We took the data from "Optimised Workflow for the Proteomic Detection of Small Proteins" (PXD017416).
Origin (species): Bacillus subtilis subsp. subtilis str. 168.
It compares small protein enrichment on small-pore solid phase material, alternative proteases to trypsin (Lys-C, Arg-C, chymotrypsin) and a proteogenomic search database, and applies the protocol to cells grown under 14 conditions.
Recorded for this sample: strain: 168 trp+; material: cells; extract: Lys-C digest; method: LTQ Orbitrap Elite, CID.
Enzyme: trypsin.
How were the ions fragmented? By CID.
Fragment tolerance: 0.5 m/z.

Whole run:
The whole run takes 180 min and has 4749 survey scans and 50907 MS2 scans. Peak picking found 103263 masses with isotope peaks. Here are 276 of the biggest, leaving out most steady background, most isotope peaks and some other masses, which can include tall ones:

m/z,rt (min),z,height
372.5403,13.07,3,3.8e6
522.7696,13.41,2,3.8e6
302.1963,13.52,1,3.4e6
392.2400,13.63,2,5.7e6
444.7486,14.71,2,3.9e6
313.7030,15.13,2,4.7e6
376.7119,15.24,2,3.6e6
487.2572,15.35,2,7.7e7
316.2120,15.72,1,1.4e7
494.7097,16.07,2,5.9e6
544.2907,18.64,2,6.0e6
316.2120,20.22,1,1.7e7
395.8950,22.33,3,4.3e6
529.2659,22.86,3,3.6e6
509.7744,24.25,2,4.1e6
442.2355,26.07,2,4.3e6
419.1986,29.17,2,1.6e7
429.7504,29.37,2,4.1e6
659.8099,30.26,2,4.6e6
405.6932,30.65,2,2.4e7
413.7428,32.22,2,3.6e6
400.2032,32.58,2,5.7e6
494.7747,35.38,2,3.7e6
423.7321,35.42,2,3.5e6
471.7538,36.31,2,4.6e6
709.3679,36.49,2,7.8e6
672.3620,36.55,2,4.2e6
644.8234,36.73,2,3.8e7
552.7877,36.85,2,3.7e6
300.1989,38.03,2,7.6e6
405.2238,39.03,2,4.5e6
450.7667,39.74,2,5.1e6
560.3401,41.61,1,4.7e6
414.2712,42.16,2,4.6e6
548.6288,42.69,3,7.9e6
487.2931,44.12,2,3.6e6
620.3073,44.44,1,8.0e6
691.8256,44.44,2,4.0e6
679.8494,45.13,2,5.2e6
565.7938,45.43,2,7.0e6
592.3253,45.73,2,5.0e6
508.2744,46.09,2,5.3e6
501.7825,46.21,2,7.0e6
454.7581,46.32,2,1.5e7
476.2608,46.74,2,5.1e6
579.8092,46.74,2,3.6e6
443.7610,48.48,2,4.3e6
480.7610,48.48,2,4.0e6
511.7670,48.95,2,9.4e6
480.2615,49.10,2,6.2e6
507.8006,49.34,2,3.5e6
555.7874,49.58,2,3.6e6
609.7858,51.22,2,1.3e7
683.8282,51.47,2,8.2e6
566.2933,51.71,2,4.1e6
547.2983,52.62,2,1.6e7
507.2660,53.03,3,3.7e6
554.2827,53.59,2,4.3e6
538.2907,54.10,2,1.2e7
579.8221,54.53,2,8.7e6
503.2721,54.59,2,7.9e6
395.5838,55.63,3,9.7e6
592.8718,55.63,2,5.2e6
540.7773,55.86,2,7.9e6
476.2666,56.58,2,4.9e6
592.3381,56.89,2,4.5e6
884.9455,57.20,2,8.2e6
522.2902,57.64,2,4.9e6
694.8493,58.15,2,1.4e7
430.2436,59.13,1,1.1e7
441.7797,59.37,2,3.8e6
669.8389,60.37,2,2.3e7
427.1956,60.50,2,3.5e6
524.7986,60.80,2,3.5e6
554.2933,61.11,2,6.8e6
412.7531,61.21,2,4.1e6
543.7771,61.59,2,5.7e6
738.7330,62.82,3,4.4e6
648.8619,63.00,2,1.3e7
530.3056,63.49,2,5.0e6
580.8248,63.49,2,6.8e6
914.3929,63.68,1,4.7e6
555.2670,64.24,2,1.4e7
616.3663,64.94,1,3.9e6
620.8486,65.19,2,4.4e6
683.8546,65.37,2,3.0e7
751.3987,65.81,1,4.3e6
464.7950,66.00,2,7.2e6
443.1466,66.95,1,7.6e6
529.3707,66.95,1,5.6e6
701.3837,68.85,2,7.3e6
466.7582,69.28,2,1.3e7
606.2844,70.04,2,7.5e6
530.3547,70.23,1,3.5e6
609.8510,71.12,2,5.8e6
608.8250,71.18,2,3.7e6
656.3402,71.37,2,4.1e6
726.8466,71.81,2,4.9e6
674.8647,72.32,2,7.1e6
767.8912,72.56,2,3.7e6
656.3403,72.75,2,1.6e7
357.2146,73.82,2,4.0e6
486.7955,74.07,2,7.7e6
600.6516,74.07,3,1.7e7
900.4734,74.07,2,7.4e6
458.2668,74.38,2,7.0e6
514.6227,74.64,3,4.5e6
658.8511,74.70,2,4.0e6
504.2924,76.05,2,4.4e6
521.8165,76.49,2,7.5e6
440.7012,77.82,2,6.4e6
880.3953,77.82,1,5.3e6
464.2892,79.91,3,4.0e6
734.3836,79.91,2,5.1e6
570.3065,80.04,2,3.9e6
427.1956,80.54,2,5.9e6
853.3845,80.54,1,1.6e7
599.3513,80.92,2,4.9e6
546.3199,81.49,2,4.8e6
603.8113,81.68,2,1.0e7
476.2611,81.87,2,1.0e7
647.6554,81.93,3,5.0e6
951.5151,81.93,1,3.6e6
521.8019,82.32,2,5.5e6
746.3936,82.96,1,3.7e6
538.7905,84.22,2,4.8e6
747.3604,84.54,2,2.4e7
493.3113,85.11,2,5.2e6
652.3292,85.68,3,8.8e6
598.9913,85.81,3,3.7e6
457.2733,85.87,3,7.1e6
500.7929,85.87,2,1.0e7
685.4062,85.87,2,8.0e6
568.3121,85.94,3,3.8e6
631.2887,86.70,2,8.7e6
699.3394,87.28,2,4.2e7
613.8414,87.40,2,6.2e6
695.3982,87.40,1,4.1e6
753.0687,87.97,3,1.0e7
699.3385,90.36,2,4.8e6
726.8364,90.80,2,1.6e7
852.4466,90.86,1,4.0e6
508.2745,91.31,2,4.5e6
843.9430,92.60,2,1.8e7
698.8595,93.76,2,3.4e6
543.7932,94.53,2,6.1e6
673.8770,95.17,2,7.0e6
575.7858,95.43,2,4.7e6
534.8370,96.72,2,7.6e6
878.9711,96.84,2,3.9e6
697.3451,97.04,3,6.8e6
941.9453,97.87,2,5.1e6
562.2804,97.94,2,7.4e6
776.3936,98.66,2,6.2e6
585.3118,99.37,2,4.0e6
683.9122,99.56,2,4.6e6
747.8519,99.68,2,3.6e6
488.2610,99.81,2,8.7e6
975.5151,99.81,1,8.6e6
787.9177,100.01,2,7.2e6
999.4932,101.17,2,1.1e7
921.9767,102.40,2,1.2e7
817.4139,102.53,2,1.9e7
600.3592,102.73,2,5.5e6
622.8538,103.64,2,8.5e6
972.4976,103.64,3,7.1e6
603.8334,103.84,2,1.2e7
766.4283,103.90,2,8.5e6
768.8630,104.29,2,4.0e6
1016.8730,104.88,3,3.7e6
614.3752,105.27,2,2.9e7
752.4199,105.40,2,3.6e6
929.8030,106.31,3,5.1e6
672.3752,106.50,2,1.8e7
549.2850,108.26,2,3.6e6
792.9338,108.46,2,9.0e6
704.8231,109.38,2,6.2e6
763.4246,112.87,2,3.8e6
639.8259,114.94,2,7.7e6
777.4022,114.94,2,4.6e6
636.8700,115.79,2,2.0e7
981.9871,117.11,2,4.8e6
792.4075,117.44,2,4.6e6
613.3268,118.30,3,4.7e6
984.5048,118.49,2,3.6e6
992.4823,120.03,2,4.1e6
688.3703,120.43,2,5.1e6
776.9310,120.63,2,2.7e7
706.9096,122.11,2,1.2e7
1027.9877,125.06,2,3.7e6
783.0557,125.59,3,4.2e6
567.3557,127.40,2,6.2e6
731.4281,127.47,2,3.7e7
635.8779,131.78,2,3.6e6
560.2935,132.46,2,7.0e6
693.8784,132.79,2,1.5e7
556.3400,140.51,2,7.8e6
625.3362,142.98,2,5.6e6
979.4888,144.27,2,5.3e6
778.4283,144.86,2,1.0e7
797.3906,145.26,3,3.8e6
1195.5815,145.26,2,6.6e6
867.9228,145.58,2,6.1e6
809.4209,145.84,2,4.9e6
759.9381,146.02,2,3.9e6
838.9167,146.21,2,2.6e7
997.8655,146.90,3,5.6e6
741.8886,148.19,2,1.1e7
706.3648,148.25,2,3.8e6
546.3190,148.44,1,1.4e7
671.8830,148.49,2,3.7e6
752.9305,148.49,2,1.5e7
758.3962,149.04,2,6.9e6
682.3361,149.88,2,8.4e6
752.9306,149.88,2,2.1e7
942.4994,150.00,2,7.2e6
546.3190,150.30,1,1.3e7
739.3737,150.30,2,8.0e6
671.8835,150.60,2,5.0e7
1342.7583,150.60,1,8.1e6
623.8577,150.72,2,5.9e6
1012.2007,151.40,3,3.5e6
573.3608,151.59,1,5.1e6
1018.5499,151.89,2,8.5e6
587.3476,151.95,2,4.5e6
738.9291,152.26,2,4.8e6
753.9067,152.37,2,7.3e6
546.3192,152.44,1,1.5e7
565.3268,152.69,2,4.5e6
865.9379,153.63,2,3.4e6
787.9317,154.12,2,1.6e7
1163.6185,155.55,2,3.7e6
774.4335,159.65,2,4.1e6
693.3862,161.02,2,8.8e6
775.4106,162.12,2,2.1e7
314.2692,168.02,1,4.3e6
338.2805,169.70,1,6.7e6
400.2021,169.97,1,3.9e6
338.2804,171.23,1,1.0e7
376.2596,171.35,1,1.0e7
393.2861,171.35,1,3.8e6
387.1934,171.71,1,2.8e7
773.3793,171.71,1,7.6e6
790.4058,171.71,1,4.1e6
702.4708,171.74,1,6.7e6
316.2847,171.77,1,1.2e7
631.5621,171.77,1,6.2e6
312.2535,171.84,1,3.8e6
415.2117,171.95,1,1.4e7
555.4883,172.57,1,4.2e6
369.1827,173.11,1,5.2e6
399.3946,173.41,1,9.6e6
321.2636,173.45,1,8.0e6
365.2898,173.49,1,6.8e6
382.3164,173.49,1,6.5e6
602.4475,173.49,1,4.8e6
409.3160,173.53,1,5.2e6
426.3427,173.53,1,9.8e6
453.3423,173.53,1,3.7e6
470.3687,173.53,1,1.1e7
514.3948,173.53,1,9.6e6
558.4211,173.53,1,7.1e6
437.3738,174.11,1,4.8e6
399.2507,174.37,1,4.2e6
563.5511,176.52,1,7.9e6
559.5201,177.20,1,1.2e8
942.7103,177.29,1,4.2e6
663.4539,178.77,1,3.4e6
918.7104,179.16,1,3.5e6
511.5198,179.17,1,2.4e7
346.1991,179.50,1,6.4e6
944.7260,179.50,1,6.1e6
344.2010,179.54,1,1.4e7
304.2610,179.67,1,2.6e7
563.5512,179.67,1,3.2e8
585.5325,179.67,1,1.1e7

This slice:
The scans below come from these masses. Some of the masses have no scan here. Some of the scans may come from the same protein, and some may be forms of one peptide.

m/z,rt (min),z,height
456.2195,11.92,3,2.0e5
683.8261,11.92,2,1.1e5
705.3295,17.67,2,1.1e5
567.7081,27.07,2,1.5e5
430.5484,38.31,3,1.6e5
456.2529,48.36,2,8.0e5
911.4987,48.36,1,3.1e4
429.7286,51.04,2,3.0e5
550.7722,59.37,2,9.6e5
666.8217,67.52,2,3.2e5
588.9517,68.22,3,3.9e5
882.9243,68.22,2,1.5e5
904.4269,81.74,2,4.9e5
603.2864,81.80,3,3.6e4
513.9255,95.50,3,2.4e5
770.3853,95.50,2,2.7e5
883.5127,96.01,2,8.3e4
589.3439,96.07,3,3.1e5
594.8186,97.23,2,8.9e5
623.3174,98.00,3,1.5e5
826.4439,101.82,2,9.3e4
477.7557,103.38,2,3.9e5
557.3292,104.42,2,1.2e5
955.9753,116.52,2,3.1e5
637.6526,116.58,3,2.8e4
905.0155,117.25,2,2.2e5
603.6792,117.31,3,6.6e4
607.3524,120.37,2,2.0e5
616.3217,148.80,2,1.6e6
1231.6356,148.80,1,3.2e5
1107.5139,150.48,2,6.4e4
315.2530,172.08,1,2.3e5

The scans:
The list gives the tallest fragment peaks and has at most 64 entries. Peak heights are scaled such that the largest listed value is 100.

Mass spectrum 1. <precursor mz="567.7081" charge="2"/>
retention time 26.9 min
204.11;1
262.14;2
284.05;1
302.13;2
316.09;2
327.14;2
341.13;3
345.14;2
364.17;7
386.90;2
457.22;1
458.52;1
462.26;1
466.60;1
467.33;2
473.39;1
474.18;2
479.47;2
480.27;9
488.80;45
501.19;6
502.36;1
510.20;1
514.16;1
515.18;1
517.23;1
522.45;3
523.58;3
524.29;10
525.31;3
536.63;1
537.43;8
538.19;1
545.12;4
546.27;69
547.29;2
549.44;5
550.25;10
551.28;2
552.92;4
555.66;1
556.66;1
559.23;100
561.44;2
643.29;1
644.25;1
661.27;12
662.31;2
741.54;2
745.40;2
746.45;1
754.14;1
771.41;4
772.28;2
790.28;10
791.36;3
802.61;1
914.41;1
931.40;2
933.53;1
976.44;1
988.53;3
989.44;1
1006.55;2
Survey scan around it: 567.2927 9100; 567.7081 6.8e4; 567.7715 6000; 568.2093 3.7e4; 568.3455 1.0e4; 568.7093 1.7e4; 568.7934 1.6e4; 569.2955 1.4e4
Candidate sequences:
- (+43.01)-DWEC(+57.02)HC(+57.02)GK (prob. 85%)
Annotation: 364.17 y3, 488.80 y7++, 501.19 y4, 502.36 y4 isotope, 661.27 y5, 662.31 y5 isotope, 771.41 b5, 790.28 y6, 791.36 y6 isotope

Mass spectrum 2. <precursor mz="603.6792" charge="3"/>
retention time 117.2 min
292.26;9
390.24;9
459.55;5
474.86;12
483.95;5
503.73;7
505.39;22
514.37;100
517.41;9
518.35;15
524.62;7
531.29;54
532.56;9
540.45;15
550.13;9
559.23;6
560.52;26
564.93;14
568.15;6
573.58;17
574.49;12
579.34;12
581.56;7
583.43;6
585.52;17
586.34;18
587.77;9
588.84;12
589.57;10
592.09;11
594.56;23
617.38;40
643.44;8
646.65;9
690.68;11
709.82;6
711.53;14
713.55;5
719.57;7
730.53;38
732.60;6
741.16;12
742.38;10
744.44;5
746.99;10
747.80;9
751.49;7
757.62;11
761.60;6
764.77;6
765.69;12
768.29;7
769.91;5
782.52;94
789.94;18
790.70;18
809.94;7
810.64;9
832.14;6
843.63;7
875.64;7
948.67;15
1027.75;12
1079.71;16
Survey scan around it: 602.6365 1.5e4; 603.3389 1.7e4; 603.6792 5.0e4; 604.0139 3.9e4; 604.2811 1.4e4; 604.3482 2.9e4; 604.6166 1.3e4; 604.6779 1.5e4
Candidate sequences:
- (+43.01)-RLLDLGAPSIIVQNEK (prob. 75%)
Annotation: 390.24 y3, 474.86 b9-H2O++, 483.95 b9++, 505.39 y9-H2O++, 514.37 y9++, 518.35 y4, 531.29 b10-H2O++, 540.45 b10++, 550.13 y10++, 617.38 y5, 646.65 b12++, 711.53 b6, 713.55 y6-NH3, 730.53 y6, 782.52 b7, 832.14 b15++, 843.63 y7, 1027.75 y9, 1079.71 b10

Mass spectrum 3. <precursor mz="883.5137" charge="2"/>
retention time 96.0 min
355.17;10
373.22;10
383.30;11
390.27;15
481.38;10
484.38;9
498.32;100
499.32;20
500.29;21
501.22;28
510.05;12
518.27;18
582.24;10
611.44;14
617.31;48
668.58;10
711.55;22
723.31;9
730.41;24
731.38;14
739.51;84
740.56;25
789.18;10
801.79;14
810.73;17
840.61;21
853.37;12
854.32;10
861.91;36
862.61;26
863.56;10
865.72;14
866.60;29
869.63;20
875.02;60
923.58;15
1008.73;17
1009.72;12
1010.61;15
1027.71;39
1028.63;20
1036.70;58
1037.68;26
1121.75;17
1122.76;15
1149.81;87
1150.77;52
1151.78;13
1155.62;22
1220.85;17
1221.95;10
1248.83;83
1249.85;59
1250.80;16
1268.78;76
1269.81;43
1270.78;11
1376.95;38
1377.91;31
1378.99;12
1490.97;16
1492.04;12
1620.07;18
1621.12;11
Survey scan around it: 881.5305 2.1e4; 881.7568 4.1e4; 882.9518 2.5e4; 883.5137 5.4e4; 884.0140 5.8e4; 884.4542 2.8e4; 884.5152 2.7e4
Candidate sequences:
- RLLDLGAPSIIVQNEK (prob. 99%)
Annotation: 355.17 a3, 373.22 y3-NH3, 383.30 b3, 390.27 y3, 481.38 b4-NH3, 498.32 b4, 499.32 b4 isotope, 500.29 y4-H2O, 501.22 y4-NH3, 518.27 y4, 611.44 b5, 617.31 y5, 668.58 b6, 711.55 a7, 730.41 y6, 731.38 y6 isotope, 739.51 b7, 740.56 b7 isotope, 810.73 b15++, 923.58 b9, 1010.61 y9-NH3, 1027.71 y9, 1028.63 y9 isotope, 1036.70 b10, 1037.68 b10 isotope, 1149.81 b11, 1150.77 b11 isotope, 1155.62 y11, 1248.83 b12, 1249.85 b12 isotope, 1268.78 y12, 1269.81 y12 isotope, 1376.95 b13, 1377.91 b13 isotope, 1490.97 b14, 1492.04 b14 isotope, 1620.07 b15, 1621.12 b15 isotope

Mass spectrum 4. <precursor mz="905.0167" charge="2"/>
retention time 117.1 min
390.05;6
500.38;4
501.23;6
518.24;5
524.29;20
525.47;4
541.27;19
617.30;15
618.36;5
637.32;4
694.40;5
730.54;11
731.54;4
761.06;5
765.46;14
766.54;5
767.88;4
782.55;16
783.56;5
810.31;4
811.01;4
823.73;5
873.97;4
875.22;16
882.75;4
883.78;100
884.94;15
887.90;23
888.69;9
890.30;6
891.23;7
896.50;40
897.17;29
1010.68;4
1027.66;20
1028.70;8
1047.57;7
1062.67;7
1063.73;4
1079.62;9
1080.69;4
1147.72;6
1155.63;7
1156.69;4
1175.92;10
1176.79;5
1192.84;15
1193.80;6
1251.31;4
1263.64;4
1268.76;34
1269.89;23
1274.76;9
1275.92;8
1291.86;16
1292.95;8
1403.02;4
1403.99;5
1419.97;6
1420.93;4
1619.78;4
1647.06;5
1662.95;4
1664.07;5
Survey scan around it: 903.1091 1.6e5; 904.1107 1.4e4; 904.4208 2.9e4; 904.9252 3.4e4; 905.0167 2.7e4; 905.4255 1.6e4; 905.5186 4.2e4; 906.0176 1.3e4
Compared with scan 3, this peptide measures about 43.01 Da heavier. The peaks in common include scan 3's y4, y5, y6, y9, y11 and y12. Shifted by that mass: scan 3's b4 to 541.27, b7 to 782.55, b10 to 1079.62, b11 to 1192.84, b12 to 1291.86.
Candidate sequences:
- (+43.01)-RLLDLGAPSIIVQNEK (prob. 80%)
Annotation: 500.38 y4-H2O, 501.23 y4-NH3, 518.24 y4, 524.29 b4-NH3, 525.47 b4-NH3 isotope, 541.27 b4, 617.30 y5, 618.36 y5 isotope, 637.32 b5-NH3, 694.40 b6-NH3, 730.54 y6, 731.54 y6 isotope, 765.46 b7-NH3, 766.54 b7-NH3 isotope, 782.55 b7, 783.56 b7 isotope, 896.50 precursor-H2O++, 1010.68 y9-NH3, 1027.66 y9, 1028.70 y9 isotope, 1062.67 b10-NH3, 1063.73 b10-NH3 isotope, 1079.62 b10, 1155.63 y11, 1156.69 y11 isotope, 1175.92 b11-NH3, 1176.79 b11-NH3 isotope, 1192.84 b11, 1193.80 b11 isotope, 1268.76 y12, 1269.89 y12 isotope, 1274.76 b12-NH3, 1275.92 b12-NH3 isotope, 1291.86 b12, 1292.95 b12 isotope, 1403.02 b13-NH3, 1419.97 b13, 1420.93 b13 isotope, 1662.95 b15, 1664.07 b15 isotope

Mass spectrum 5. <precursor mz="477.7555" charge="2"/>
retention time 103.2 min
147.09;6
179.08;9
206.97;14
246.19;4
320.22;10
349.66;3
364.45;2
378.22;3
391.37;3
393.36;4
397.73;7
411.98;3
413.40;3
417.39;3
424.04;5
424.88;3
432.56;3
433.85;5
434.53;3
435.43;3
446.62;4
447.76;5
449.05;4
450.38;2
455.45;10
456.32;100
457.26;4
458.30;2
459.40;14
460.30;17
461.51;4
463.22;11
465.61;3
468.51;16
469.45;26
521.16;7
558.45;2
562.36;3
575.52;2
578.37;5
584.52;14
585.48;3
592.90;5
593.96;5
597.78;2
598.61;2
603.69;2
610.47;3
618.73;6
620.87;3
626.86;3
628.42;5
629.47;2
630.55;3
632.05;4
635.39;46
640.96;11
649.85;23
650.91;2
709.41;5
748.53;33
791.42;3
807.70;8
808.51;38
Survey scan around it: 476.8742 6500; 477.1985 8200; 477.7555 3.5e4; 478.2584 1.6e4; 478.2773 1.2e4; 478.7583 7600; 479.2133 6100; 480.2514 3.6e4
Candidate sequences:
- (+43.01)-YLNQFVK (prob. 90%)
Annotation: 147.09 y1, 179.08 a1, 206.97 b1, 246.19 y2, 320.22 b2, 393.36 y3, 562.36 b4, 635.39 y5, 709.41 b5, 748.53 y6, 791.42 b6-NH3, 808.51 b6

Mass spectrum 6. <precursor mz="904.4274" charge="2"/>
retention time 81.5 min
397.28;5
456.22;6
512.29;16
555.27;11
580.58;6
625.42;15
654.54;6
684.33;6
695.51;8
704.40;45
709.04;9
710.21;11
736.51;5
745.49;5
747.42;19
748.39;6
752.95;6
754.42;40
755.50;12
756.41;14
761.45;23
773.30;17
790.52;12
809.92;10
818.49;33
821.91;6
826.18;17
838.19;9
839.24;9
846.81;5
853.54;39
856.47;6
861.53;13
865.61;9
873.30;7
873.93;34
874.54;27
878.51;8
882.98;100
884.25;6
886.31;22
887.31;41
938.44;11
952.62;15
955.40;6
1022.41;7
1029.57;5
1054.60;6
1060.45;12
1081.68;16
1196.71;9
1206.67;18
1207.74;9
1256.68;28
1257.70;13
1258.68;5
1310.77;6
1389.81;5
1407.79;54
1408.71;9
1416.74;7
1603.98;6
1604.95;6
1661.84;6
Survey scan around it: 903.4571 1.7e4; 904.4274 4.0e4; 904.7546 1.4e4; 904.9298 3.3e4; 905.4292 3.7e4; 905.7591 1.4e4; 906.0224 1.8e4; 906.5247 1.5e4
Candidate sequences:
- (+43.01)-ENNPNDEVVELDLHK (prob. 85%)
Annotation: 397.28 y3, 512.29 y4, 625.42 y5, 695.51 y12-H2O++, 704.40 y12++, 710.21 b6-NH3, 736.51 y6-H2O, 754.42 y6, 755.50 y6 isotope, 761.45 y13++, 818.49 y14++, 853.54 y7, 856.47 b7, 938.44 b8-NH3, 952.62 y8, 955.40 b8, 1054.60 b9, 1081.68 y9, 1196.71 y10, 1310.77 y11, 1389.81 y12-H2O, 1407.79 y12, 1408.71 y12 isotope, 1661.84 b14

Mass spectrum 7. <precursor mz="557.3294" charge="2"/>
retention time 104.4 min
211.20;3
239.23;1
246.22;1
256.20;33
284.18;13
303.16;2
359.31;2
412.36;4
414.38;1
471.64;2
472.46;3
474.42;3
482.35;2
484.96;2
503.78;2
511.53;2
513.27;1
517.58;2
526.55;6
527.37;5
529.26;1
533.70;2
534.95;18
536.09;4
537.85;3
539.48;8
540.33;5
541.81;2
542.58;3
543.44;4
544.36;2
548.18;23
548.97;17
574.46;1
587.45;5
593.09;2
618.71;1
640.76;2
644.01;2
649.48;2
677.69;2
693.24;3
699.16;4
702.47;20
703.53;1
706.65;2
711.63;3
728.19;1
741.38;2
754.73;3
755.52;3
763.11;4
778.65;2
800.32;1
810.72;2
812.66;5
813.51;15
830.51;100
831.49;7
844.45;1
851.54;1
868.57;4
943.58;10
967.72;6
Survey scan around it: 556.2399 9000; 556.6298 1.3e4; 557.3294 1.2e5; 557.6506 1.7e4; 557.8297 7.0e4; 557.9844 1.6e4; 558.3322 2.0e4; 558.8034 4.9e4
Candidate sequences:
- (+57.02)-LLQDIDLVK (prob. 80%)
Annotation: 256.20 a2, 284.18 b2, 412.36 b3, 472.46 y8++, 474.42 y4, 527.37 b4, 548.18 precursor-H2O++, 587.45 y5, 702.47 y6, 703.53 y6 isotope, 755.52 b6, 813.51 y7-NH3, 830.51 y7, 831.49 y7 isotope, 868.57 b7, 943.58 y8, 967.72 b8

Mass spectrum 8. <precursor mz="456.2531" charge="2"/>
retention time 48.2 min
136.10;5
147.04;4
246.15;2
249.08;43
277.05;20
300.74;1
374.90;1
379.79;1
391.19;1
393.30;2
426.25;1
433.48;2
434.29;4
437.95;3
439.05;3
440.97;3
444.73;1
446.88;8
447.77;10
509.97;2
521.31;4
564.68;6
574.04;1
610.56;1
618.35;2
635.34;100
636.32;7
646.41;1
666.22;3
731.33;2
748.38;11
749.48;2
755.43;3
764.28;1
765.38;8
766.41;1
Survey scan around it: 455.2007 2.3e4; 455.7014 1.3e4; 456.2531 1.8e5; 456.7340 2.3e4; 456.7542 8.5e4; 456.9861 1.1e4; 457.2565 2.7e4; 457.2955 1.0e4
Relative to scan 5, the neutral mass is about 43.00 Da lighter. Shared peaks include that scan's y1, y2, y5 and y6. Moved by the same mass: scan 5's b2 to 277.05, b5 to 666.22, b6 to 765.38.
Candidate sequences:
- YLNQFVK (prob. 99%)
Annotation: 147.04 y1, 246.15 y2, 249.08 a2, 277.05 b2, 446.88 precursor-H2O++, 521.31 y4, 618.35 y5-NH3, 635.34 y5, 636.32 y5 isotope, 666.22 b5, 748.38 y6, 749.48 y6 isotope, 765.38 b6, 766.41 b6 isotope

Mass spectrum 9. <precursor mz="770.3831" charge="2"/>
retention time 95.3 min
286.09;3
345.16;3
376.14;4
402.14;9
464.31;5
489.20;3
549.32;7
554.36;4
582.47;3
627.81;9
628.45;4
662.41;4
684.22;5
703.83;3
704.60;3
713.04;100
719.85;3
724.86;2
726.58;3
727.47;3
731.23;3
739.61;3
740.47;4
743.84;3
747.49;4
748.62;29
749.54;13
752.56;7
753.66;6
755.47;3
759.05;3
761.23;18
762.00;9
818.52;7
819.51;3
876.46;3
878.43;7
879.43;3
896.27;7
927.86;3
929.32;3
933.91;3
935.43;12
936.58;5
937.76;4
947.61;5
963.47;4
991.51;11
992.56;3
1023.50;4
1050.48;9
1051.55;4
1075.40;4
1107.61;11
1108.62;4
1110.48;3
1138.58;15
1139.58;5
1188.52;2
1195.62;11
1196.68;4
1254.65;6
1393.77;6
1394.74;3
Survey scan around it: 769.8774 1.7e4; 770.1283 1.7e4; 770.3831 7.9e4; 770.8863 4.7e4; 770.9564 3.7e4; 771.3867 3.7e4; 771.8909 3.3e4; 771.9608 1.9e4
Candidate sequences:
- DGLFC(+57.02)ERIFGPTK (prob. 99%)
Annotation: 286.09 b3, 345.16 y3, 402.14 y4, 549.32 y5, 554.36 y9++, 627.81 y10++, 662.41 y6, 713.04 y12++, 761.23 precursor-H2O++, 818.52 y7, 819.51 y7 isotope, 878.43 b7, 879.43 b7 isotope, 947.61 y8, 963.47 a8, 991.51 b8, 992.56 b8 isotope, 1107.61 y9, 1108.62 y9 isotope, 1138.58 b9, 1139.58 b9 isotope, 1195.62 b10, 1196.68 b10 isotope, 1254.65 y10, 1393.77 b12, 1394.74 b12 isotope

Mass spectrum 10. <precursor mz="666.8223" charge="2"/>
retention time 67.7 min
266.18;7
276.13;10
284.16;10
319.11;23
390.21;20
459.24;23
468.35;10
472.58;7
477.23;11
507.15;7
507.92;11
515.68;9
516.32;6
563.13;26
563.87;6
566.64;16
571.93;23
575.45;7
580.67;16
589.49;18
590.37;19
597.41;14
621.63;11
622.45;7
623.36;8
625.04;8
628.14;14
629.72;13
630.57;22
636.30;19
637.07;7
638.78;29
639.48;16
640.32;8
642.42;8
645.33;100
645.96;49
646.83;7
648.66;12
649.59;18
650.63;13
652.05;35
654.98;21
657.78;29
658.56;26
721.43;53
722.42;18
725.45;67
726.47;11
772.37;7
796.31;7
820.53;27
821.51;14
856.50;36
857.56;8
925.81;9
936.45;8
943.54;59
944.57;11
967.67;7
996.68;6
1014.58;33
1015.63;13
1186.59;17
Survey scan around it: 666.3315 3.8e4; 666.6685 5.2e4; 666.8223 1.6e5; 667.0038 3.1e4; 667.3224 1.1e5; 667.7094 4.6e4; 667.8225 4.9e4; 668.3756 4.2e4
Candidate sequences:
- (+43.01)-FQASMGAEAIHK (prob. 85%)
Annotation: 266.18 y2-H2O, 284.16 y2, 319.11 b2, 390.21 b3, 459.24 b4-H2O, 468.35 y4, 472.58 y9++, 477.23 b4, 507.92 y10++, 571.93 y11++, 590.37 b5-H2O, 597.41 y5, 657.78 precursor-H2O++, 725.45 y7, 726.47 y7 isotope, 856.50 y8, 857.56 y8 isotope, 936.45 b9, 943.54 y9, 944.57 y9 isotope, 996.68 y10-H2O, 1014.58 y10, 1015.63 y10 isotope, 1186.59 b11

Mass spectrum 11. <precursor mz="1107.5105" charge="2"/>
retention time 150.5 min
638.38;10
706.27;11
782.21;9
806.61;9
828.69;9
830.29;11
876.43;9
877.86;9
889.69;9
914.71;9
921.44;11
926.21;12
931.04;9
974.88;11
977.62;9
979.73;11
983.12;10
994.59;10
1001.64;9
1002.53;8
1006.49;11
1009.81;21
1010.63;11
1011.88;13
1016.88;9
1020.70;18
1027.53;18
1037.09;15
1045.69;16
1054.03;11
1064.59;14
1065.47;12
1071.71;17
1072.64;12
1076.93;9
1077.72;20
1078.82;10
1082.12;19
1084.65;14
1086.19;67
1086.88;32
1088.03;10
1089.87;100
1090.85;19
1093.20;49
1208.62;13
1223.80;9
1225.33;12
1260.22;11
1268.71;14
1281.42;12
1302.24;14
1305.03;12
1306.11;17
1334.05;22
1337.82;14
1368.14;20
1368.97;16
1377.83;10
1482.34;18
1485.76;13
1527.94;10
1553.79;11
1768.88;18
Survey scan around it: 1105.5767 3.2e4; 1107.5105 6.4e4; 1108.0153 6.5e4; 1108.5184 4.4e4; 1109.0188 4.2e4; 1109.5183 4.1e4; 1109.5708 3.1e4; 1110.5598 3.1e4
Candidate sequences:
- (+43.01)-MLDVNNFEYMNIGLASPDK (prob. 40%)
Annotation: 914.71 y9, 1006.49 b8, 1020.70 y18++, 1045.69 y10, 1208.62 y11, 1337.82 y12, 1527.94 b12, 1768.88 b15

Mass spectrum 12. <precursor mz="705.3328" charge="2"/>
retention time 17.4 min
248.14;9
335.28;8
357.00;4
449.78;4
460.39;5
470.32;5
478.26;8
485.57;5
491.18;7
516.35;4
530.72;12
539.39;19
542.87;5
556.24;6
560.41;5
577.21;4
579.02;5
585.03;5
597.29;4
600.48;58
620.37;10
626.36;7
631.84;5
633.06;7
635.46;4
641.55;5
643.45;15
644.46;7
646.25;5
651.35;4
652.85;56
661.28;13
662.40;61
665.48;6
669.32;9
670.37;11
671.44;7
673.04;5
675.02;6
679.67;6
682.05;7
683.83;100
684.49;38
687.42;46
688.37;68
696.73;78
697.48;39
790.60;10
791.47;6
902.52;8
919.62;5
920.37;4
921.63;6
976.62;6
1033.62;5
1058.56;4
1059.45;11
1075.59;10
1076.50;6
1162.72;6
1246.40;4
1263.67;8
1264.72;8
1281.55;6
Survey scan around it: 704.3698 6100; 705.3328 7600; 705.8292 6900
Candidate sequences:
- (+43.01)-SSDRTAEEGVSTK (prob. 65%)
Annotation: 248.14 y2, 335.28 y3, 491.18 y5, 539.39 y10++, 620.37 y6, 643.45 b6-H2O, 661.28 b6, 696.73 precursor-H2O++, 790.60 b7, 791.47 b7 isotope, 902.52 b8-NH3, 919.62 b8, 921.63 y9, 976.62 b9, 1058.56 b10-NH3, 1075.59 b10, 1076.50 b10 isotope, 1162.72 b11, 1263.67 b12

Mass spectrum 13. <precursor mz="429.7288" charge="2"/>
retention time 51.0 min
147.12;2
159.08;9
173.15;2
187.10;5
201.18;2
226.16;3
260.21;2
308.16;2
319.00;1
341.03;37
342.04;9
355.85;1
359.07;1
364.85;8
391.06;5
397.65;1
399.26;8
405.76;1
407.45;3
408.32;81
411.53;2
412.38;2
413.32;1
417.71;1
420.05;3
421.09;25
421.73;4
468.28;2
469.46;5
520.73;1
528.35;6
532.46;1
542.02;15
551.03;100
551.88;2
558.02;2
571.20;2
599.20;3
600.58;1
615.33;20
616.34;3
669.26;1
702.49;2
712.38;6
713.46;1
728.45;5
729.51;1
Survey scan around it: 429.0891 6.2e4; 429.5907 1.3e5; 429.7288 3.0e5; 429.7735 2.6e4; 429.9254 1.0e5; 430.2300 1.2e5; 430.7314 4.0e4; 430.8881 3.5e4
Candidate sequences:
- (+43.01)-SLSHMLK (prob. 85%)
Annotation: 147.12 y1, 226.16 b2-H2O, 260.21 y2, 308.16 y5++, 364.85 y6++, 421.09 precursor-H2O++, 528.35 y4, 599.20 b5, 615.33 y5, 616.34 y5 isotope, 712.38 b6, 713.46 b6 isotope, 728.45 y6, 729.51 y6 isotope

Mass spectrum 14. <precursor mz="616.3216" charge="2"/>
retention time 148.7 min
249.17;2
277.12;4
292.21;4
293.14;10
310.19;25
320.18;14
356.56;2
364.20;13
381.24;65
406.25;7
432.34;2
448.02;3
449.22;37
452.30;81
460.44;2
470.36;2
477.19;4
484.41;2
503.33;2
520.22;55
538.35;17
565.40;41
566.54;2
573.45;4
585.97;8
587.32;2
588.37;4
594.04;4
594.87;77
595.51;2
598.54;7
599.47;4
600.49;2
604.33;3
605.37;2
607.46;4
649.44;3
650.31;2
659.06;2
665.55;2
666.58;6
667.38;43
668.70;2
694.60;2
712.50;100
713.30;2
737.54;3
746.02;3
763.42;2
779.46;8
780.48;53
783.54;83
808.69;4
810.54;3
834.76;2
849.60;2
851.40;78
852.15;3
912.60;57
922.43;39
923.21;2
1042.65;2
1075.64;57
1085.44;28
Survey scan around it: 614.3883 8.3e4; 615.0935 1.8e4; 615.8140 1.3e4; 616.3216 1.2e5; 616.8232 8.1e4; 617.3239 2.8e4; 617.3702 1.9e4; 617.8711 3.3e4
Candidate sequences:
- (+43.01)-LYEAFLAAYK (prob. 90%)
Annotation: 293.14 y2-NH3, 310.19 y2, 320.18 b2, 364.20 y3-NH3, 381.24 y3, 449.22 b3, 452.30 y4, 520.22 b4, 538.35 y9++, 565.40 y5, 566.54 y5 isotope, 607.46 precursor-H2O++, 649.44 b5-H2O, 667.38 b5, 712.50 y6, 780.48 b6, 783.54 y7, 851.40 b7, 912.60 y8, 922.43 b8, 1075.64 y9, 1085.44 b9

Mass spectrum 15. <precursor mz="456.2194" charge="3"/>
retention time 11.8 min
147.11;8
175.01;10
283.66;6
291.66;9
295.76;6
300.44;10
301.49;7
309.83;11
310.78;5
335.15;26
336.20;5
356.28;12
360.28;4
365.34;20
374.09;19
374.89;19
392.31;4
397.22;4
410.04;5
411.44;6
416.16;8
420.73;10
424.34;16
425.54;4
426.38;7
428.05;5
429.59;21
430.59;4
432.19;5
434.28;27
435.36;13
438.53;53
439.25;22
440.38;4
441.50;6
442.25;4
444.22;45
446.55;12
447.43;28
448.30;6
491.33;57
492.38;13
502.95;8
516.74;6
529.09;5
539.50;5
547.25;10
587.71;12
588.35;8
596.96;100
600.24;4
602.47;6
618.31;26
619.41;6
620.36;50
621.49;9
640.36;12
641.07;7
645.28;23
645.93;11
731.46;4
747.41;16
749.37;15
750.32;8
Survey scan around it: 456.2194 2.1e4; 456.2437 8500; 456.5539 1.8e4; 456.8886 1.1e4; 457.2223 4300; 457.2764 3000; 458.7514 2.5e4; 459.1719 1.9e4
Candidate sequences:
- SSDRTAEEGVSTK (prob. 99%)
Annotation: 147.11 y1, 175.01 b2, 309.83 b6++, 335.15 y3, 365.34 b7-H2O++, 434.28 y4, 438.53 b8++, 491.33 y5, 492.38 y5 isotope, 516.74 b10++, 539.50 y10++, 547.25 b5, 596.96 y11++, 618.31 b6, 619.41 b6 isotope, 620.36 y6, 621.49 y6 isotope, 640.36 y12++, 747.41 b7, 749.37 y7, 750.32 y7 isotope

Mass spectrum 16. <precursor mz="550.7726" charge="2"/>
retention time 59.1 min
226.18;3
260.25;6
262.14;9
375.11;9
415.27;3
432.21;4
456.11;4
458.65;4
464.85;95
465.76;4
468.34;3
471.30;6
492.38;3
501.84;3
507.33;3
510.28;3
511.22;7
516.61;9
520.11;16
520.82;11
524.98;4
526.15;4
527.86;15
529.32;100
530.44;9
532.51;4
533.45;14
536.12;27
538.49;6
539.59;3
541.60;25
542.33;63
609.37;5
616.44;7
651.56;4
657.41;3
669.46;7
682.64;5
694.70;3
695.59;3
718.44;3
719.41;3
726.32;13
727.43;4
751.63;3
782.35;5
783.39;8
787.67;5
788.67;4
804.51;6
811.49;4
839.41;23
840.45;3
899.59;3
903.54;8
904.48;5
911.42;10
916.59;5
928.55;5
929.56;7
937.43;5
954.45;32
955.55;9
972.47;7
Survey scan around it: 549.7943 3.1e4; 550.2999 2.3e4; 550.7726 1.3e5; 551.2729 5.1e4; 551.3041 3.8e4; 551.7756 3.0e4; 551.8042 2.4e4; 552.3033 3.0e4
Candidate sequences:
- (+43.01)-EYRAYLDK (prob. 85%)
Annotation: 262.14 y2, 375.11 y3, 464.85 y7++, 541.60 precursor-H2O++, 609.37 y5, 726.32 b5, 727.43 b5 isotope, 839.41 b6, 840.45 b6 isotope, 911.42 y7-NH3, 928.55 y7, 937.43 b7-NH3, 954.45 b7, 955.55 b7 isotope

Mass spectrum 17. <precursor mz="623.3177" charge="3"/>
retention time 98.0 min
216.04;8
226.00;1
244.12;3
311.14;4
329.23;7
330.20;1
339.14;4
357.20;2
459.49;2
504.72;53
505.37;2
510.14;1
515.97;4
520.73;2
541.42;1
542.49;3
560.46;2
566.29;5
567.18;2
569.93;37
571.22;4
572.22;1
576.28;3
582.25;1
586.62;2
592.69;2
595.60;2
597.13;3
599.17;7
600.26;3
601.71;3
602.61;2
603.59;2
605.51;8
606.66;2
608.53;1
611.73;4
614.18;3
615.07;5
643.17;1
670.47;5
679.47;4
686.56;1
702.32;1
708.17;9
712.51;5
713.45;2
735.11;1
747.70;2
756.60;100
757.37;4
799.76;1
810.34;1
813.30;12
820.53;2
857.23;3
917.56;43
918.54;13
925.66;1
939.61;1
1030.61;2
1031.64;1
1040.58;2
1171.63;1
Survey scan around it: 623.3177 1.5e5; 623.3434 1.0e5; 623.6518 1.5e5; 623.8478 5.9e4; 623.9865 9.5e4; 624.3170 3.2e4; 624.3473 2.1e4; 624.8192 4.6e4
Candidate sequences:
- ENLPYLGRDMINGTFK (prob. 99%)
Annotation: 216.04 a2, 244.12 b2, 329.23 a3, 339.14 b3-H2O, 357.20 b3, 504.72 y13+++, 542.49 y14+++, 566.29 y5, 567.18 y5 isotope, 569.93 y10++, 679.47 y6, 708.17 y12++, 712.51 b6-H2O, 713.45 b6-H2O isotope, 756.60 y13++, 813.30 y14++, 1040.58 b9-H2O

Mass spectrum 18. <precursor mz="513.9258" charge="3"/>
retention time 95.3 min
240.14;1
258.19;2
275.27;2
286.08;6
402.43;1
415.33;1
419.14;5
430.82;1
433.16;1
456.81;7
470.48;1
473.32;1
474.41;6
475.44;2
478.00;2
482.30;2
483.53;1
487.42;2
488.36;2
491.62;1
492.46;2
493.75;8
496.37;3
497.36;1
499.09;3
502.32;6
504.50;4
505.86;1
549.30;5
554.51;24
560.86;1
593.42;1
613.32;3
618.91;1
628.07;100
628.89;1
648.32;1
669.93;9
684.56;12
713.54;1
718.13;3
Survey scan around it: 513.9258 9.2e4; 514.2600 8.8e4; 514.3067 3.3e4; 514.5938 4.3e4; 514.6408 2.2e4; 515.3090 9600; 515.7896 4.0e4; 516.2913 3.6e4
Same neutral mass as scan 9, in a different charge state and at about the same time. Shared peaks include that scan's b3, y5, y9++ and y10++.
Candidate sequences:
- DGLFC(+57.02)ERIFGPTK (prob. 99%)
Annotation: 258.19 a3, 286.08 b3, 456.81 y11+++, 474.41 y8++, 496.37 b8++, 549.30 y5, 554.51 y9++, 628.07 y10++, 684.56 y11++

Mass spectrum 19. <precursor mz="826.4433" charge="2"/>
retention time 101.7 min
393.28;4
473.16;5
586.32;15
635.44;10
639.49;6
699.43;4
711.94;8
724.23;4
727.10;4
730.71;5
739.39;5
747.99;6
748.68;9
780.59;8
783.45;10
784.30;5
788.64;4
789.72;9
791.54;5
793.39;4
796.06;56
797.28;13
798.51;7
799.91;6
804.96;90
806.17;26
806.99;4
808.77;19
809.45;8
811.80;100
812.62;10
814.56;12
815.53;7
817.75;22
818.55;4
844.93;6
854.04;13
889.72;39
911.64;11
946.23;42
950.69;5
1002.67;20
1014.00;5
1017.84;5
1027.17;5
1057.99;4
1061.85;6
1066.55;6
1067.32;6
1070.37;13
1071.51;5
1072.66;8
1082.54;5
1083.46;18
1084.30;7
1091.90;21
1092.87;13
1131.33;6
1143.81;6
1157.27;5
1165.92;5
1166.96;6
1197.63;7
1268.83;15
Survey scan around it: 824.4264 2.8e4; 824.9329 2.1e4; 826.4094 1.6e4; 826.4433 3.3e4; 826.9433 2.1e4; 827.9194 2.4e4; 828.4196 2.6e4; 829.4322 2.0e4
Candidate sequences:
- QAAIADK(+43.01)YLNQFVK (prob. 40%)
Annotation: 393.28 y3, 635.44 y5, 727.10 y12++, 748.68 y6, 817.75 precursor-H2O++, 911.64 y7, 1017.84 b9, 1197.63 y9, 1268.83 y10

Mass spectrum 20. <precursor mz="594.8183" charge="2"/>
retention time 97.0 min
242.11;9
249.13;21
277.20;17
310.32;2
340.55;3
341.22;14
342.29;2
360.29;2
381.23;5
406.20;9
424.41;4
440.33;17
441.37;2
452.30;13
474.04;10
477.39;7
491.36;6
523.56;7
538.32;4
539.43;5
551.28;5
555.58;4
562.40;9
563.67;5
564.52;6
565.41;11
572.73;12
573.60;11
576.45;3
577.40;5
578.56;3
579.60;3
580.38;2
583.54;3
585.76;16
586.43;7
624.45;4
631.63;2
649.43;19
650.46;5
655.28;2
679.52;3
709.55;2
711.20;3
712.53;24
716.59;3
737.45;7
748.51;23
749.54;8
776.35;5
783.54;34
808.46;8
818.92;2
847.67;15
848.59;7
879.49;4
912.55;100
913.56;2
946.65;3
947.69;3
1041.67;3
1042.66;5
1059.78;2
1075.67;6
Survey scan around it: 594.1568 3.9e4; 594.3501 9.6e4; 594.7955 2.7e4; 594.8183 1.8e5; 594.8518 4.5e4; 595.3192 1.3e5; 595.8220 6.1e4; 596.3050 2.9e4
Relative to scan 14, the neutral mass is about 43.01 Da lighter. The peaks in common include scan 14's y3, y4, y5, y6, y7, y8, y9 and y9++. Moved by the same mass: scan 14's b2 to 277.20, b3 to 406.20, b4 to 477.39, b5 to 624.45, b6 to 737.45.
Candidate sequences:
- LYEAFLAAYK (prob. 99%)
Annotation: 249.13 a2, 277.20 b2, 310.32 y2, 381.23 y3, 406.20 b3, 452.30 y4, 477.39 b4, 538.32 y9++, 565.41 y5, 585.76 precursor-H2O++, 624.45 b5, 712.53 y6, 737.45 b6, 783.54 y7, 808.46 b7, 879.49 b8, 912.55 y8, 913.56 y8 isotope, 1042.66 b9, 1075.67 y9

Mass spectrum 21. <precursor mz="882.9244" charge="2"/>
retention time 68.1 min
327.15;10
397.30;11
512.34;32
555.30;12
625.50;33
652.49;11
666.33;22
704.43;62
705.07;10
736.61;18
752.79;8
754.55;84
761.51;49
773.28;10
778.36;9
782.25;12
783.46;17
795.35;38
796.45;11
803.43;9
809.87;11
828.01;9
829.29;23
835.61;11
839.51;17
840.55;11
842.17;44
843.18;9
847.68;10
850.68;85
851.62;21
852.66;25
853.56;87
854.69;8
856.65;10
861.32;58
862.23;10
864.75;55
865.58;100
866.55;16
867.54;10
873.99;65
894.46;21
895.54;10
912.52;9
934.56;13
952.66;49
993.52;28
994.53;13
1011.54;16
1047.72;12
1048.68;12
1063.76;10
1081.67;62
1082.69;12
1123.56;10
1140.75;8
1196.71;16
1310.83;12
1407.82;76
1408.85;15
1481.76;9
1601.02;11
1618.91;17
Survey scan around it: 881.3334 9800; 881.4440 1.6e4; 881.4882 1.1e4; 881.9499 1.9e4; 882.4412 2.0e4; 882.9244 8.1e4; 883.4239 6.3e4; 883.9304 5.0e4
Against scan 6, the neutral mass is about 43.01 Da lighter. Shared peaks include scan 6's y7, y8, y9, y10, y11, y12, y12++ and y13++. Moved by the same mass: scan 6's b8 to 912.52, b9 to 1011.54.
Candidate sequences:
- ENNPNDEVVELDLHK (prob. 99%)
Annotation: 397.30 y3, 512.34 y4, 625.50 y5, 666.33 b6-H2O, 704.43 y12++, 754.55 y6, 761.51 y13++, 795.35 b7-H2O, 796.45 b7-H2O isotope, 835.61 y7-H2O, 853.56 y7, 854.69 y7 isotope, 873.99 precursor-H2O++, 894.46 b8-H2O, 895.54 b8-H2O isotope, 912.52 b8, 952.66 y8, 993.52 b9-H2O, 1011.54 b9, 1081.67 y9, 1082.69 y9 isotope, 1123.56 b10-NH3, 1196.71 y10, 1310.83 y11, 1407.82 y12, 1408.85 y12 isotope, 1481.76 b13, 1618.91 b14 or y14-NH3

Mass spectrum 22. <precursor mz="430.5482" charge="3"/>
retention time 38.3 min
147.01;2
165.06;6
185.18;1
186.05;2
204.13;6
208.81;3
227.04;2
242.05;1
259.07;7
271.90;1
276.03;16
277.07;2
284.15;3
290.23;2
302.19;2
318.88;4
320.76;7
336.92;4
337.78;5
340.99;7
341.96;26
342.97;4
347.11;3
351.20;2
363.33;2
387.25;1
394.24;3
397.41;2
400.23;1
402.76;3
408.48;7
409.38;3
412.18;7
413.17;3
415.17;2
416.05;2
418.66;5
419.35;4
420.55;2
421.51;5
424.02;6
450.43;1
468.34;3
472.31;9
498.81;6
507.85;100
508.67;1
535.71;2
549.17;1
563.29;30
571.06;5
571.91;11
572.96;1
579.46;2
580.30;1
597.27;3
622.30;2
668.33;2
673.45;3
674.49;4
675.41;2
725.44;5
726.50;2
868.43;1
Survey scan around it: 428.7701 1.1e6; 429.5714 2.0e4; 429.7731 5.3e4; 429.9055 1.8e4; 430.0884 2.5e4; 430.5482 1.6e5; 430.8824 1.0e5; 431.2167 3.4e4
Against scan 10, the neutral mass is about 43.01 Da lighter. Recurring here: that scan's y2, y4, y5, y7, y9++, y10++ and y11++. Shifted by that mass: scan 10's b2 to 276.03.
Candidate sequences:
- FQASMGAEAIHK (prob. 99%)
Annotation: 259.07 b2-NH3, 276.03 b2, 284.15 y2, 363.33 y7++, 397.41 y3, 468.34 y4, 472.31 y9++, 507.85 y10++, 571.91 y11++, 597.27 y5, 725.44 y7, 726.50 y7 isotope

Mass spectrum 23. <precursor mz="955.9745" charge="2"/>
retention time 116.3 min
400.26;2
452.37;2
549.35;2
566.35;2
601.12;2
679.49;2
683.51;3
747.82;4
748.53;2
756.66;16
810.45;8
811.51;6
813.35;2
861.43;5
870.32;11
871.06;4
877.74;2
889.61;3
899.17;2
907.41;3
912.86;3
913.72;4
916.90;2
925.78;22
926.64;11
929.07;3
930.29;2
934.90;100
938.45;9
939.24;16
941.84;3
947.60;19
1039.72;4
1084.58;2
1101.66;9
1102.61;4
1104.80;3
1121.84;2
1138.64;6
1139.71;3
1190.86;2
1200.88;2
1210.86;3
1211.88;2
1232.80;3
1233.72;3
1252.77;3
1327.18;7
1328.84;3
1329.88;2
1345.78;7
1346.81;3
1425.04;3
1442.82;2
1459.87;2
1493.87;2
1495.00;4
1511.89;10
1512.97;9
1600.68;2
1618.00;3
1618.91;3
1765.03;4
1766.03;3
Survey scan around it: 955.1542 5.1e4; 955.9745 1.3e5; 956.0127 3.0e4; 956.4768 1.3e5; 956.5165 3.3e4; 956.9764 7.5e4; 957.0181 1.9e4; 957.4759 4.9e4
Relative to scan 17, this peptide measures about 43.00 Da heavier. Shared peaks include scan 17's y5, y6 and y13++. Shifted by that mass: that scan's b3 to 400.26.
Candidate sequences:
- (+43.01)-ENLPYLGRDMINGTFK (prob. 90%)
Annotation: 400.26 b3, 452.37 y4, 549.35 y5-NH3, 566.35 y5, 679.49 y6, 756.66 y13++, 810.45 y7, 811.51 y7 isotope, 870.32 y15++, 1084.58 b9-NH3, 1101.66 b9, 1102.61 b9 isotope, 1138.64 y10, 1139.71 y10 isotope, 1232.80 b10, 1233.72 y11-H2O, 1328.84 b11-NH3, 1329.88 b11-NH3 isotope, 1345.78 b11, 1346.81 b11 isotope, 1442.82 b12-NH3, 1459.87 b12, 1493.87 y13-H2O, 1511.89 y13, 1512.97 y13 isotope, 1618.00 b14, 1765.03 b15, 1766.03 b15 isotope

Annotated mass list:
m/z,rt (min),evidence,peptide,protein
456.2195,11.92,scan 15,SSDRTAEEGVSTK,azoR1
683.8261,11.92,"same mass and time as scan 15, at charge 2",SSDRTAEEGVSTK,azoR1
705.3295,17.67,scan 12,(+43.01)-SSDRTAEEGVSTK (uncertain),"azoR1, if the peptide is right"
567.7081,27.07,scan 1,(+43.01)-DWEC(+57.02)HC(+57.02)GK,rpoC
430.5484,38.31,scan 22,FQASMGAEAIHK,rpoC
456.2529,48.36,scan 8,YLNQFVK,azoR1
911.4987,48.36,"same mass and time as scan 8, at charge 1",YLNQFVK,azoR1
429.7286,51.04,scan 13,(+43.01)-SLSHMLK,rpoC
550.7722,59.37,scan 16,(+43.01)-EYRAYLDK,rpoC
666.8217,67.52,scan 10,(+43.01)-FQASMGAEAIHK,rpoC
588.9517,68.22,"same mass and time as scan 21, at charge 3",ENNPNDEVVELDLHK,azoR1
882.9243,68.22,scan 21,ENNPNDEVVELDLHK,azoR1
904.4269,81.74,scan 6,(+43.01)-ENNPNDEVVELDLHK,azoR1
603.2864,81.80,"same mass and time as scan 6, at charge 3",(+43.01)-ENNPNDEVVELDLHK,azoR1
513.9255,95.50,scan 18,DGLFC(+57.02)ERIFGPTK,rpoC
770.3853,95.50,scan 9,DGLFC(+57.02)ERIFGPTK,rpoC
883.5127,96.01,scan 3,RLLDLGAPSIIVQNEK,rpoC
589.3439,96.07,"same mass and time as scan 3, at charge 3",RLLDLGAPSIIVQNEK,rpoC
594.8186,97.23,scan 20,LYEAFLAAYK,azoR1
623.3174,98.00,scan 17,ENLPYLGRDMINGTFK,azoR1
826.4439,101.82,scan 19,QAAIADK(+43.01)YLNQFVK (only a guess),"azoR1, if the peptide is right"
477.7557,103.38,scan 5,(+43.01)-YLNQFVK,azoR1
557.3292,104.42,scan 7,(+57.02)-LLQDIDLVK (uncertain),"rpoC, if the peptide is right"
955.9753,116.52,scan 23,(+43.01)-ENLPYLGRDMINGTFK,azoR1
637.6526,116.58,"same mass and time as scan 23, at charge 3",(+43.01)-ENLPYLGRDMINGTFK,azoR1
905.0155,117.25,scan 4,(+43.01)-RLLDLGAPSIIVQNEK (uncertain),"rpoC, if the peptide is right"
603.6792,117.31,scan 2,(+43.01)-RLLDLGAPSIIVQNEK (uncertain),"rpoC, if the peptide is right"
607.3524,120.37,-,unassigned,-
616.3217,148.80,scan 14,(+43.01)-LYEAFLAAYK,azoR1
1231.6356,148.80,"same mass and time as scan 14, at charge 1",(+43.01)-LYEAFLAAYK,azoR1
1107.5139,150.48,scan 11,(+43.01)-MLDVNNFEYMNIGLASPDK (only a guess),"rpoC, if the peptide is right"
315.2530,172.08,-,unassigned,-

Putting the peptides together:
- Scans 1, 3, 9, 10, 13, 16, 18 and 22: 6 peptides of DNA-directed RNA polymerase subunit beta' (rpoC, P37871). These scans cover residues 44-64, 154-161, 166-177, 270-285 and 315-321 of its 1199 residues. Scans 2, 4, 7 and 11 may belong here too.
- Scans 5, 6, 8, 14, 15, 17, 20, 21 and 23: 5 peptides of FMN-dependent NADH:quinone oxidoreductase 1 (azoR1, O35022). These scans cover residues 9-62 and 83-89 of its 208 residues. Scans 12 and 19 may belong here too.